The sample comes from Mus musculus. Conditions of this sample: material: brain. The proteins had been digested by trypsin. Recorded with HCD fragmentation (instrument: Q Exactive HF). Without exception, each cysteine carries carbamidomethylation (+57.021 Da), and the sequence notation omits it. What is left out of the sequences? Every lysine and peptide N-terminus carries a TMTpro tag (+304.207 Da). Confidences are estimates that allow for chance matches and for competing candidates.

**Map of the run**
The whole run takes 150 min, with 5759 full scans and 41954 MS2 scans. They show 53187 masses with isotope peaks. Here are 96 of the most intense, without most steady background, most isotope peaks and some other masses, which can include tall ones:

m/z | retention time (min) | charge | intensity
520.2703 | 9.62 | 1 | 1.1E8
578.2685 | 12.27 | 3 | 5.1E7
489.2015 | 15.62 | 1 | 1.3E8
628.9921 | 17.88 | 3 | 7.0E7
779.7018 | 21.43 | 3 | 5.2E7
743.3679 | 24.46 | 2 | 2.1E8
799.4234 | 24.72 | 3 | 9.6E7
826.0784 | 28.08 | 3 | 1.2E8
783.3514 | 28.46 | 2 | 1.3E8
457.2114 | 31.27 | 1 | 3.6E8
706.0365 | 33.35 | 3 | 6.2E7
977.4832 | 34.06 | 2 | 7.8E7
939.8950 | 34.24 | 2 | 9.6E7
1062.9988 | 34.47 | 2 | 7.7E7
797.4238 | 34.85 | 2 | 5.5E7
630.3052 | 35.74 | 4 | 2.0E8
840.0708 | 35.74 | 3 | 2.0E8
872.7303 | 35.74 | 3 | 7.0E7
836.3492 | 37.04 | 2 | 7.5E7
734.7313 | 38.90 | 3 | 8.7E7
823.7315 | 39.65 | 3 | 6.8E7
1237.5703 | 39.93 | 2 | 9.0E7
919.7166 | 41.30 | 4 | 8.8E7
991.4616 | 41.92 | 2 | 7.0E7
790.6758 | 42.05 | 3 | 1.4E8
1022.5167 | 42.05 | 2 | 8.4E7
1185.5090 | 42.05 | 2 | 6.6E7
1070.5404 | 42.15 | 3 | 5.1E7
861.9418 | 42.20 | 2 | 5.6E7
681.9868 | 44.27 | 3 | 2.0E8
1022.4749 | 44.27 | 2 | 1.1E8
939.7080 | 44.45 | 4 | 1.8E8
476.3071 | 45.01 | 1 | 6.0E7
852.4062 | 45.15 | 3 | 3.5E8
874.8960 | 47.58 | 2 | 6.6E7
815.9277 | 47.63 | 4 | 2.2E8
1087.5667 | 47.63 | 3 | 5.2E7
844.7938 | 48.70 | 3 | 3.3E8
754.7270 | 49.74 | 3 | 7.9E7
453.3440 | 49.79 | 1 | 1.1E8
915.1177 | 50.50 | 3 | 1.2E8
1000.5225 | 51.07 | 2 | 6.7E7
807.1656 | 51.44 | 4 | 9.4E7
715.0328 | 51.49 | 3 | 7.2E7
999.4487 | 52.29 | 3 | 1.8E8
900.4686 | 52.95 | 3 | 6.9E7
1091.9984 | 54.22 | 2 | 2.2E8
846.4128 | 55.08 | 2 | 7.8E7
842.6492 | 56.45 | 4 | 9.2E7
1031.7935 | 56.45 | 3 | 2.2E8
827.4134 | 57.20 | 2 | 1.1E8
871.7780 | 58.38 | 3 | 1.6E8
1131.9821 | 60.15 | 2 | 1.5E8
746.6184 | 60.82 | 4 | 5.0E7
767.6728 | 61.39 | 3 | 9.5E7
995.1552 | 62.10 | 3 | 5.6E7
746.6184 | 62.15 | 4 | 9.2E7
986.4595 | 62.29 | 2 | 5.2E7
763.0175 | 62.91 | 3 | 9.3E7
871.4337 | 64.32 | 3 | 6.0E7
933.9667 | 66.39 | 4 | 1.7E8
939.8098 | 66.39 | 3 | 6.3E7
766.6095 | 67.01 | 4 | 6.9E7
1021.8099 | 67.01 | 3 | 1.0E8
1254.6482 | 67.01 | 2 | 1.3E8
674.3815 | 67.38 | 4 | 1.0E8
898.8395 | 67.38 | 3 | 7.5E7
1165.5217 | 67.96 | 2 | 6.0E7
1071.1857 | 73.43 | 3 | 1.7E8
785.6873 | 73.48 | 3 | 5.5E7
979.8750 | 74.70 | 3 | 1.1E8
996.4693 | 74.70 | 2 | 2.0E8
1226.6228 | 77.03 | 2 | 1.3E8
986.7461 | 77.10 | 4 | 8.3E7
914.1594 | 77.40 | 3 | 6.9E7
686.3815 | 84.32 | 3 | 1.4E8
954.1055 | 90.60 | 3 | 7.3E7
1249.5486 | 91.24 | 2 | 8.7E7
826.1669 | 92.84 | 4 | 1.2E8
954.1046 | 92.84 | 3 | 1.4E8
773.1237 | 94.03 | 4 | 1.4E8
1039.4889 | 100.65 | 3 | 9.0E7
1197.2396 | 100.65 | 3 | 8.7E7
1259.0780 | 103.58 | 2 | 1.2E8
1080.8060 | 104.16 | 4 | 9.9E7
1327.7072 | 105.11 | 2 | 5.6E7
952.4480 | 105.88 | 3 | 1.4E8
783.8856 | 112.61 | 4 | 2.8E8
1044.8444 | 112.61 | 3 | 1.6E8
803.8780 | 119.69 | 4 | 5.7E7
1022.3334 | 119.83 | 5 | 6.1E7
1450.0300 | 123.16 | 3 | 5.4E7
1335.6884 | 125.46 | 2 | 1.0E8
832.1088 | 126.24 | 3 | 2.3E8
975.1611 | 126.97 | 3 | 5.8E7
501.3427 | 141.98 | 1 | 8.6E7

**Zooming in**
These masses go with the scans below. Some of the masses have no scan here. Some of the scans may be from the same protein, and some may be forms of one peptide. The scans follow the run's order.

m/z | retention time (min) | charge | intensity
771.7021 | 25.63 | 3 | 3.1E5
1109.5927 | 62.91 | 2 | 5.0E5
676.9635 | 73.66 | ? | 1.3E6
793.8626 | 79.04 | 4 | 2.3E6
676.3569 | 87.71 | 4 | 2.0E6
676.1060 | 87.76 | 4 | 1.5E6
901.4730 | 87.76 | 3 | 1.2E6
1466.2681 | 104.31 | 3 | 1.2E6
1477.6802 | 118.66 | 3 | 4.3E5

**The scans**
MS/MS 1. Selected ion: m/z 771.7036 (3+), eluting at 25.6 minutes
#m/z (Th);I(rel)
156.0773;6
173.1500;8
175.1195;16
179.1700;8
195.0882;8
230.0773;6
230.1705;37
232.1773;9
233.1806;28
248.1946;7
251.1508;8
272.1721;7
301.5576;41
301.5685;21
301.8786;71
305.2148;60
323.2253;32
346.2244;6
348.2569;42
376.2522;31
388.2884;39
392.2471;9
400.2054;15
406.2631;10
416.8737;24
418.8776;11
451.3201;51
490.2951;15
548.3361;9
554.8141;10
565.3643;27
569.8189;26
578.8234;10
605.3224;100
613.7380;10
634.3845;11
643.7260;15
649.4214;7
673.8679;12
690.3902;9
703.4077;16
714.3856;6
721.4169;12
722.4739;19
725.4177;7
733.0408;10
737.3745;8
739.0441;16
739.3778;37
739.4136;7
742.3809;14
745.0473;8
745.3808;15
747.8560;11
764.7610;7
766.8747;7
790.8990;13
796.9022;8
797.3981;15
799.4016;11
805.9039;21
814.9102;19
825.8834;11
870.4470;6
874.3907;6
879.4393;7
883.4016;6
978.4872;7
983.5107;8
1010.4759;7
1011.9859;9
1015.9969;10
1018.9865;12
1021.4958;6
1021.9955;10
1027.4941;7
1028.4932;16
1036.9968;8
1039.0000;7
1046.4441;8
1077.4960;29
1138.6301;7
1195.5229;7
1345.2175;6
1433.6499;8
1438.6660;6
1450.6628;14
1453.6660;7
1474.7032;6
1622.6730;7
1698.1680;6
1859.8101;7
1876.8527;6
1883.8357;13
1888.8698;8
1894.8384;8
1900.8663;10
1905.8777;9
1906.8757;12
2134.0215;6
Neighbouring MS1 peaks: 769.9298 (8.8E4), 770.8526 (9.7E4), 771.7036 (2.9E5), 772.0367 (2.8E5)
Assignments: y1 +K at 451.3201 | y2 +N at 565.3643 | b1 +A at 376.2522 | b2 +N at 490.2951 | b3 +D at 605.3224 | b4 +H at 742.3809 | b5 +G at 799.4016 | b5^2 at 400.2054 | b7 +YD at 1077.4960 | b10^2 +NFR at 747.8560 | y2-17 at 548.3361 | y3-98 at 634.3845 | y4-98 at 721.4169 | y7-98 at 1138.6301 | y7-98^2 at 569.8189 | y10-98^2 at 737.3745 | y11-98^2 at 805.9039 | b12-98^2 at 825.8834 | a1 at 348.2569 | a4 at 714.3856 | prec-98^3 at 739.0441 | intact tag at 305.2148 | prec-98^3 iso1 at 739.3778
Best candidate: ANDHGYDNFRSS(+79.97)NK - medium; ANDHGYDNFRS(+79.97)SNK - very low
The peaks do not settle the modification site.
Source protein: Endothelin receptor type B (Ednrb, P48302)

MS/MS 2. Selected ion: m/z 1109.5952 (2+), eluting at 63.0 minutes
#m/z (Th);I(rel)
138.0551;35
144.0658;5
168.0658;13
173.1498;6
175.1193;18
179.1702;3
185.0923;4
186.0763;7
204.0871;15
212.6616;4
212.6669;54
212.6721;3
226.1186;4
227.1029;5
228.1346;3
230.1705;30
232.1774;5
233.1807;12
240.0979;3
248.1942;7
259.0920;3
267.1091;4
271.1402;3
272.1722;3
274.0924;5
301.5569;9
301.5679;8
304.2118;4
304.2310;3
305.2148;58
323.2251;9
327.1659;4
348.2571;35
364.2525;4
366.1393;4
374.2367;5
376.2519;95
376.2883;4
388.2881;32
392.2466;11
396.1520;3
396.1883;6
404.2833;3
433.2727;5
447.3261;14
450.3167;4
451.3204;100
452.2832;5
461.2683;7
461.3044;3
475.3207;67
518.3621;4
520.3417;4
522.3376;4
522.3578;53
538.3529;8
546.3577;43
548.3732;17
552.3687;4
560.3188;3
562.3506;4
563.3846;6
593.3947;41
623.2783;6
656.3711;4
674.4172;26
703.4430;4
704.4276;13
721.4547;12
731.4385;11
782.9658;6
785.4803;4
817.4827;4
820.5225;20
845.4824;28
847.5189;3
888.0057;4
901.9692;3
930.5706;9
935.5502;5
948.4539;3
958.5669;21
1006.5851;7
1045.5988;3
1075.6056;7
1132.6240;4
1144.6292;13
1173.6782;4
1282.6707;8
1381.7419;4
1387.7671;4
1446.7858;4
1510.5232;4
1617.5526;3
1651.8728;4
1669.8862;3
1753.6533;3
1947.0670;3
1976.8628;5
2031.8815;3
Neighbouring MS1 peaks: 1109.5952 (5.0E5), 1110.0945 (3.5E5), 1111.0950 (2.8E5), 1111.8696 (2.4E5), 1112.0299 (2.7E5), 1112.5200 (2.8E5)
Assignments: y1 +K at 451.3204 | y2 +A at 522.3578 | y3 +A at 593.3947 | y4 +Q at 721.4547 | y5 +V at 820.5225 | y6 +D at 935.5502 | y7 +A at 1006.5851 | b1 +A at 376.2519 | b2 +V at 475.3207 | b3 +A at 546.3577 | b4 +Q at 674.4172 | b5 +G at 731.4385 | b6 +N at 845.4824 | b7 +L at 958.5669 | b8 +S at 1045.5988 | y4-18 at 703.4430 | y4-17 at 704.4276 | y8-98 at 1075.6056 | y12-98 at 1446.7858 | b15-98 at 1669.8862 | a1 at 348.2571 | a2 at 447.3261 | a3 at 518.3621 | a6 at 817.4827 | a7 at 930.5706 | int NL at 228.1346 | int QAA at 271.1402 | intact tag at 305.2148
Best candidate: AVAQGNLSS(+79.97)ADVQAAK - high
Source protein: Cytochrome b-c1 complex subunit 2, mitochondrial (Uqcrc2, Q9DB77)

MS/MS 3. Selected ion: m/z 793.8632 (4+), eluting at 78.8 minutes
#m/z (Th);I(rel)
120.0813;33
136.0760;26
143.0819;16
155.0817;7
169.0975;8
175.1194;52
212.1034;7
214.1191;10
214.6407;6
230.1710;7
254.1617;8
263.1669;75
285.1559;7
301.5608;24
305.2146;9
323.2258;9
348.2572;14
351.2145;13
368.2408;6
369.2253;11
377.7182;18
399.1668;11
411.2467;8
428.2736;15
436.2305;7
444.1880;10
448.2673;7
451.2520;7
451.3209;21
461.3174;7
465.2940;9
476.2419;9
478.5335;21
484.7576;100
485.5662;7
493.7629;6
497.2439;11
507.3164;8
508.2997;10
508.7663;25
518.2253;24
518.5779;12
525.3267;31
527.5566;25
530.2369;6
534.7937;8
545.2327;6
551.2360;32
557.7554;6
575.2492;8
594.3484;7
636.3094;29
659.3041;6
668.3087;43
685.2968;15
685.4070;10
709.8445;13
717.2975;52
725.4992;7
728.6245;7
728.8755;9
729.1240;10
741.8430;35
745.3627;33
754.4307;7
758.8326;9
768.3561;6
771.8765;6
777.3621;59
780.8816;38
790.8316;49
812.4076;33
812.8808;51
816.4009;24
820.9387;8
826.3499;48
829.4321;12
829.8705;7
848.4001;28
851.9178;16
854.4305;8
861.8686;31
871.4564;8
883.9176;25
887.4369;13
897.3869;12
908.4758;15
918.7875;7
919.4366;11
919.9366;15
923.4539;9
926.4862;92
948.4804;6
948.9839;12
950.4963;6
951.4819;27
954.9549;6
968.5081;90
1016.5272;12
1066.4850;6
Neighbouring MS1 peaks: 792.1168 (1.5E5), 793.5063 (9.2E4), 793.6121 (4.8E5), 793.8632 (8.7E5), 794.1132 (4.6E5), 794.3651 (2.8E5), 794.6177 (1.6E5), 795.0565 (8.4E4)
Assignments: y1 +R at 175.1194 | y3 +PR at 428.2736 | y3^2 at 214.6407 | y4 +P at 525.3267 | y4^2 at 263.1669 | y9 at 1066.4850 | b1 +R at 461.3174 | b3 +SH at 685.4070 | b6^2 +S(+79.97)FD at 557.7554 | b9^2 +M(+15.99)GD at 717.2975 | b9^3 at 478.5335 | b10^2 +F at 790.8316 | b10^3 at 527.5566 | b11^2 +A at 826.3499 | b11^3 at 551.2360 | b12^2 +A at 861.8686 | b13^2 +A at 897.3869 | y3-17 at 411.2467 | y4-18 at 507.3164 | y4-17 at 508.2997 | y5-98 at 594.3484 | y8-98 at 871.4564 | y8-98^2 at 436.2305 | y9-98 at 968.5081 | y9-98^2 at 484.7576 | y17-98^2 at 820.9387 | b4-98 at 754.4307 | b4-98^2 at 377.7182 | b5-98^2 at 451.2520 | b6-98 at 1016.5272 | b6-98^2 at 508.7663 | b9-98^2 at 668.3087 | b10-98^2 at 741.8430 | b11-98^2 at 777.3621 | b12-98^2 at 812.8808 | b13-98^2 at 848.4001 | b14-98^2 at 883.9176 | b15-98^2 at 919.4366 | b16-98^2 at 954.9549 | int AA at 143.0819 | int PG at 155.0817 | int PGG at 212.1034 | int AAA at 214.1191 | int PR at 254.1617 | int AAAA at 285.1559 | int PPR at 351.2145 | immonium F at 120.0813 | immonium Y at 136.0760 | intact tag at 305.2146 | b15-98^2 iso1 at 919.9366
Best candidate: RSHS(+79.97)FDM(+15.99)GDFAAAAAAVPGGYS(+79.97)PPRR picked at isotope +1 - fairly high; RS(+79.97)HSFDM(+15.99)GDFAAAAAAVPGGYS(+79.97)PPRR picked at isotope +1 - very low
The peaks do not settle the modification site.
Source protein: Leucine-rich repeat and fibronectin type-III domain-containing protein 2 (Lrfn2, Q80TG9)

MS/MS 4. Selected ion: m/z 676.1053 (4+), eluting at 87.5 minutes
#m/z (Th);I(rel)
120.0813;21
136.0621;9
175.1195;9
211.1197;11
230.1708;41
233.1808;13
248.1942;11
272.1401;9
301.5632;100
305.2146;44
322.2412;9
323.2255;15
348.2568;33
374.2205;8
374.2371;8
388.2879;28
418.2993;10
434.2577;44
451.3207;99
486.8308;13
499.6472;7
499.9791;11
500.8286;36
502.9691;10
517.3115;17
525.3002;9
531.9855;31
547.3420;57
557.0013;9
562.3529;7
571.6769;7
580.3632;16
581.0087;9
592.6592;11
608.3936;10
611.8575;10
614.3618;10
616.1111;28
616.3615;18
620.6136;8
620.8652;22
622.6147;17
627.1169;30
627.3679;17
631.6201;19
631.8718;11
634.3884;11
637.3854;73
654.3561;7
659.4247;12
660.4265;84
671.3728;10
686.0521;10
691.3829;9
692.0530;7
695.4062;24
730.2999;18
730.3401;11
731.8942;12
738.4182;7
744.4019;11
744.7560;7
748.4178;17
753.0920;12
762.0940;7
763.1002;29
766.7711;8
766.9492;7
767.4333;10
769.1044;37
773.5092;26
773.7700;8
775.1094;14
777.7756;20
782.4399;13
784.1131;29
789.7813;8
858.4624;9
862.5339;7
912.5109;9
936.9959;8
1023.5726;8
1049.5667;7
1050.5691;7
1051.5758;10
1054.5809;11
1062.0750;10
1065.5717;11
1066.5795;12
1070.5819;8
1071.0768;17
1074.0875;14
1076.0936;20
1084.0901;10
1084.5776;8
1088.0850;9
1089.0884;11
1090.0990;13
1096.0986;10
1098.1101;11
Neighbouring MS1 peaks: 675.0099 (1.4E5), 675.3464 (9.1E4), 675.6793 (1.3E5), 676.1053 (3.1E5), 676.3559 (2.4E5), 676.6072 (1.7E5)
Assignments: y1 +K at 451.3207 | y2 +E at 580.3632 | y3 +G at 637.3854 | y5 +FQ at 912.5109 | b1 +E at 434.2577 | b2 +L at 547.3420 | b3 +L at 660.4265 | b4 +L at 773.5092 | b6^2 +AR at 500.8286 | y2-18 at 562.3529 | y4-17 at 748.4178 | y4-18^2 at 374.2205 | b9-98^2 at 634.3884 | immonium F at 120.0813 | intact tag at 305.2146
Best candidate: ELLLARPTS(+79.97)RTS(+79.97)FQGEK - low; ELLLARPTS(+79.97)RT(+79.97)SFQGEK - very low; ELLLARPT(+79.97)SRTS(+79.97)FQGEK - very low; ELLLARPT(+79.97)SRT(+79.97)SFQGEK - very low
The peaks do not settle the modification site.
Source protein: Transmembrane protein 179 (Tmem179, Q8BHH9)

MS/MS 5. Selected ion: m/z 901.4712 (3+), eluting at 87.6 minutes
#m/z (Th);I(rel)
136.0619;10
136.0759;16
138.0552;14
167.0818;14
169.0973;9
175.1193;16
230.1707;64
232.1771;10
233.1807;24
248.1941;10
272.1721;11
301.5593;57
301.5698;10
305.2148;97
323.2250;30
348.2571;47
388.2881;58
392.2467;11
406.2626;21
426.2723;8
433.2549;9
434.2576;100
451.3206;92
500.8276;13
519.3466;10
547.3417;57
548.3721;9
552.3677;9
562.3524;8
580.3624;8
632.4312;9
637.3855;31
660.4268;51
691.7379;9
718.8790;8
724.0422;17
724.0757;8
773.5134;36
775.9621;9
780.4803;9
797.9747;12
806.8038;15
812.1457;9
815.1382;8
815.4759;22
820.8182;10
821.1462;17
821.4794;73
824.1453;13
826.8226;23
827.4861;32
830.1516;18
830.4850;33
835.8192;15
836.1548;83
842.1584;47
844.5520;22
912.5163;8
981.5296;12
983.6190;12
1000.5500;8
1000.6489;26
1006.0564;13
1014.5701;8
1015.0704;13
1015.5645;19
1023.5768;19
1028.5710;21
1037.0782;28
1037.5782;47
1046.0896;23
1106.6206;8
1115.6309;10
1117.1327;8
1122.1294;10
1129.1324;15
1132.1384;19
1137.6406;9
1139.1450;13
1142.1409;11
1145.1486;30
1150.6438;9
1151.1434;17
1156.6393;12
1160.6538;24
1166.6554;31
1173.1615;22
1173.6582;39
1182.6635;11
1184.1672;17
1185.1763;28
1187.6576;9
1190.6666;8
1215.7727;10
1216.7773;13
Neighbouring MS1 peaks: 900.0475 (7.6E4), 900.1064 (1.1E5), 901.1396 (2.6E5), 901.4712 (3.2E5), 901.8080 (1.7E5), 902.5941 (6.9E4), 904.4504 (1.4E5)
Assignments: y1 +K at 451.3206 | y2 +E at 580.3624 | y3 +G at 637.3855 | y5 +FQ at 912.5163 | b1 +E at 434.2576 | b2 +L at 547.3417 | b3 +L at 660.4268 | b4 +L at 773.5134 | b5 +A at 844.5520 | b6 +R at 1000.6489 | b6^2 at 500.8276 | y2-18 at 562.3524 | y6-98 at 981.5296 | b6-17 at 983.6190 | a1 at 406.2626 | a2 at 519.3466 | a3 at 632.4312 | intact tag at 305.2148
Best candidate: ELLLARPTS(+79.97)RTS(+79.97)FQGEK picked at isotope +1 - very low; ELLLARPTSRT(+79.97)S(+79.97)FQGEK picked at isotope +1 - very low; ELLLARPT(+79.97)SRTS(+79.97)FQGEK picked at isotope +1 - very low; ELLLARPTS(+79.97)RT(+79.97)SFQGEK picked at isotope +1 - very low
The peaks do not settle the modification site.
Source protein: Transmembrane protein 179 (Tmem179, Q8BHH9), if the peptide is right

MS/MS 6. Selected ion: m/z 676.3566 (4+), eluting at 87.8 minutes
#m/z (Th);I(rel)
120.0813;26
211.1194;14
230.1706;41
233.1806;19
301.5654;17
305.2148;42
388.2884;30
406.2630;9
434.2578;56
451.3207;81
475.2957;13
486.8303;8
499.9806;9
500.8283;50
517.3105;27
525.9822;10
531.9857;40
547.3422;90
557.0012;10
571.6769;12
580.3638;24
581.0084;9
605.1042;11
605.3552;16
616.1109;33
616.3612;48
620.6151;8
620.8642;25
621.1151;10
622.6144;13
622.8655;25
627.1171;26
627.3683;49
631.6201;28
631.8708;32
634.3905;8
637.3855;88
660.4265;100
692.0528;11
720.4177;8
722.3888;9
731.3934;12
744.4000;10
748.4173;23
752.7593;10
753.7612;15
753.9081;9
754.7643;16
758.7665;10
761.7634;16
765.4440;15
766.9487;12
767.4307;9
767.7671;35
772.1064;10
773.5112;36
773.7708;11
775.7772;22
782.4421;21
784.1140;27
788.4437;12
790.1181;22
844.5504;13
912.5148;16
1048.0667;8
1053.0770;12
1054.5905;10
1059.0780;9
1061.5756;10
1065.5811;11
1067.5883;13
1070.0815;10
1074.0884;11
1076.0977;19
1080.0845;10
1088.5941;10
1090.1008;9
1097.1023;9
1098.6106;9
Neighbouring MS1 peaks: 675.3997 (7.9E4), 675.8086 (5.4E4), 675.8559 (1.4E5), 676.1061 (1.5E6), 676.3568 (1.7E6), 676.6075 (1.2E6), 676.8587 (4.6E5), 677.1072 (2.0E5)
Assignments: y1 +K at 451.3207 | y2 +E at 580.3638 | y3 +G at 637.3855 | y4 +Q at 765.4440 | y5 +F at 912.5148 | b1 +E at 434.2578 | b2 +L at 547.3422 | b3 +L at 660.4265 | b4 +L at 773.5112 | b5 +A at 844.5504 | b6^2 +R at 500.8283 | y4-17 at 748.4173 | b9-98^2 at 634.3905 | a1 at 406.2630 | immonium F at 120.0813 | intact tag at 305.2148
Best candidate: ELLLARPTS(+79.97)RTS(+79.97)FQGEK picked at isotope +1 - low; ELLLARPT(+79.97)SRTS(+79.97)FQGEK picked at isotope +1 - very low; ELLLARPTS(+79.97)RT(+79.97)SFQGEK picked at isotope +1 - very low; ELLLARPT(+79.97)SRT(+79.97)SFQGEK picked at isotope +1 - very low
The peaks do not settle the modification site.
Source protein: Transmembrane protein 179 (Tmem179, Q8BHH9)

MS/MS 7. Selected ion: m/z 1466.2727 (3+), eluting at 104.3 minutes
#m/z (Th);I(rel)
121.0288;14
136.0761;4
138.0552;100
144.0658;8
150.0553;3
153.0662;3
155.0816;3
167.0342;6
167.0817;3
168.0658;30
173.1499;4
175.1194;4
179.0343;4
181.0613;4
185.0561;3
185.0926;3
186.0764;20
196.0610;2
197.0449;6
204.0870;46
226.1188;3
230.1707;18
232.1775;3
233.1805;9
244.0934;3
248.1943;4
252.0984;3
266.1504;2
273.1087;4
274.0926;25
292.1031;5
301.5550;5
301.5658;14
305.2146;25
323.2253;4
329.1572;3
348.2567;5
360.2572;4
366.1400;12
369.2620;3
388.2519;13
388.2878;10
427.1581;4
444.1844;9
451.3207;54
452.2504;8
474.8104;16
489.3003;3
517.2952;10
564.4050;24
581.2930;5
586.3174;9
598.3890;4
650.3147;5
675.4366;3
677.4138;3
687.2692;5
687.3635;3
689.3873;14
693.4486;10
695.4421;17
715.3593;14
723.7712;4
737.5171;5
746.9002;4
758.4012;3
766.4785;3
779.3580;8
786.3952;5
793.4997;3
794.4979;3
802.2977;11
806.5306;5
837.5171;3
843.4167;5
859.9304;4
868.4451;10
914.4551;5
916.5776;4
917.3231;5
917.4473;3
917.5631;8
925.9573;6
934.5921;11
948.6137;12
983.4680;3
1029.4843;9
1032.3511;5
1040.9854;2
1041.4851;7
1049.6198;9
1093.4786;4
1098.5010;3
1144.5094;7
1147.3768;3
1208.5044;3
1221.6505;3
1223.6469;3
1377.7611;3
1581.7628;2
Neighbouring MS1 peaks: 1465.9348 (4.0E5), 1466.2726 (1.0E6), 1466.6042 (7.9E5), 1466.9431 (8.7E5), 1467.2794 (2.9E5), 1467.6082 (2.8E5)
Assignments: y1 +K at 451.3207 | y2 +L at 564.4050 | y3 +E at 693.4486 | y4 +L at 806.5306 | y5 +Q at 934.5921 | y6 +D at 1049.6198 | y9 +RGD at 1377.7611 | y9^2 at 689.3873 | y10^2 +D at 746.9002 | y12^2 +NE at 868.4451 | y13^2 +D at 925.9573 | y14^2 +D at 983.4680 | y15^2 +D at 1040.9854 | y16^2 +D at 1098.5010 | b1 +M(+15.99) at 452.2504 | b2 +E at 581.2930 | y3-18 at 675.4366 | y5-18 at 916.5776 | y5-17 at 917.5631 | y12-17^2 at 859.9304 | y13-17^2 at 917.4473 | b2-64 at 517.2952 | b3-98 at 650.3147 | b4-98 at 779.3580 | b8-98 at 1093.4786 | b9-98 at 1208.5044 | int GAD at 244.0934 | int DRG at 329.1572 | int DRGD at 444.1844 | intact tag at 305.2146 | y15^2 iso1 at 1041.4851
Best candidate: M(+15.99)ES(+79.97)EAGADDS(+79.97)AEEGDLLDDDDNEDRGDDQLELK picked at isotope +1 - high
Source protein: Heterogeneous nuclear ribonucleoproteins C1/C2 (Hnrnpc, Q9Z204)

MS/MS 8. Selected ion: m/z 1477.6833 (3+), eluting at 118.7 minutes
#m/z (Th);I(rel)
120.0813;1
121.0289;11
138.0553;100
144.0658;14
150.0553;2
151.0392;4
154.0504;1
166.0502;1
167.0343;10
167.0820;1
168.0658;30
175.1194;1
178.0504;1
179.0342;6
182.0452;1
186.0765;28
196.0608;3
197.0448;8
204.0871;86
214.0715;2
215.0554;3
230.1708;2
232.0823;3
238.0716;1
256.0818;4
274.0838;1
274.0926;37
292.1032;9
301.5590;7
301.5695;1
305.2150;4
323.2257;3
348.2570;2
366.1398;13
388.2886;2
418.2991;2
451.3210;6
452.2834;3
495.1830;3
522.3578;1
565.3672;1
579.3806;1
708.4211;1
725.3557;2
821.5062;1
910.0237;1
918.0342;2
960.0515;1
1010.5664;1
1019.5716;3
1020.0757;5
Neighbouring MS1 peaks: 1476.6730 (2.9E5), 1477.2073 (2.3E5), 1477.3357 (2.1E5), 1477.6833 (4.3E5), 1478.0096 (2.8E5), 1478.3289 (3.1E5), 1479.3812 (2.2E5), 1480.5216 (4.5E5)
Assignments: y1 +K at 451.3210 | y2 +Q at 579.3806 | y3 +E at 708.4211 | y4 +L at 821.5062 | b1 +F at 452.2834 | b2 +I at 565.3672 | oxonium HexNAc fragment at 138.0553 | oxonium HexNAc fragment at 144.0658 | oxonium HexNAc-2H2O at 168.0658 | oxonium HexNAc-H2O at 186.0765 | oxonium HexNAc at 204.0871 | oxonium NeuAc-H2O at 274.0926 | oxonium NeuAc at 292.1032 | oxonium HexHexNAc at 366.1398 | Y0^2 at 918.0342 | Y1^2 at 1019.5716 | immonium F at 120.0813 | intact tag at 305.2150 | Y1^2 iso1 at 1020.0757
Best candidate: FINSTFLEQK, glycosylated (about 2596 Da of glycan, composition uncertain) - fairly high
Source protein: Synaptic vesicle glycoprotein 2B (Sv2b, Q8BG39)

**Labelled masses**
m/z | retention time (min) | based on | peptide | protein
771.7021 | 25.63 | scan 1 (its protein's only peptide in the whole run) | ANDHGYDNFRSS(+79.97)NK (site uncertain) | Ednrb (rests on one peptide)
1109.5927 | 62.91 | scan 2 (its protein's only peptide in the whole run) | AVAQGNLSS(+79.97)ADVQAAK | Uqcrc2 (rests on one peptide)
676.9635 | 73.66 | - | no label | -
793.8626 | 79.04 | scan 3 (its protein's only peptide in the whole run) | RSHS(+79.97)FDM(+15.99)GDFAAAAAAVPGGYS(+79.97)PPRR picked at isotope +1 (site uncertain) | Lrfn2 (rests on one peptide)
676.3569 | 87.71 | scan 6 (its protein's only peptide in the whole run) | ELLLARPTS(+79.97)RTS(+79.97)FQGEK picked at isotope +1 (site uncertain) | Tmem179 (rests on one peptide)
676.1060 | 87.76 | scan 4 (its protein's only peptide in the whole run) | ELLLARPTS(+79.97)RTS(+79.97)FQGEK (site uncertain) | Tmem179 (rests on one peptide)
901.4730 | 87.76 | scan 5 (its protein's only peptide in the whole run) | ELLLARPTS(+79.97)RTS(+79.97)FQGEK picked at isotope +1 (only a guess) | Tmem179, if the peptide is right (rests on one peptide)
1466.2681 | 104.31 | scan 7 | M(+15.99)ES(+79.97)EAGADDS(+79.97)AEEGDLLDDDDNEDRGDDQLELK picked at isotope +1 | Hnrnpc
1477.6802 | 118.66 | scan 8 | FINSTFLEQK, glycosylated (about 2596 Da of glycan, composition uncertain) | Sv2b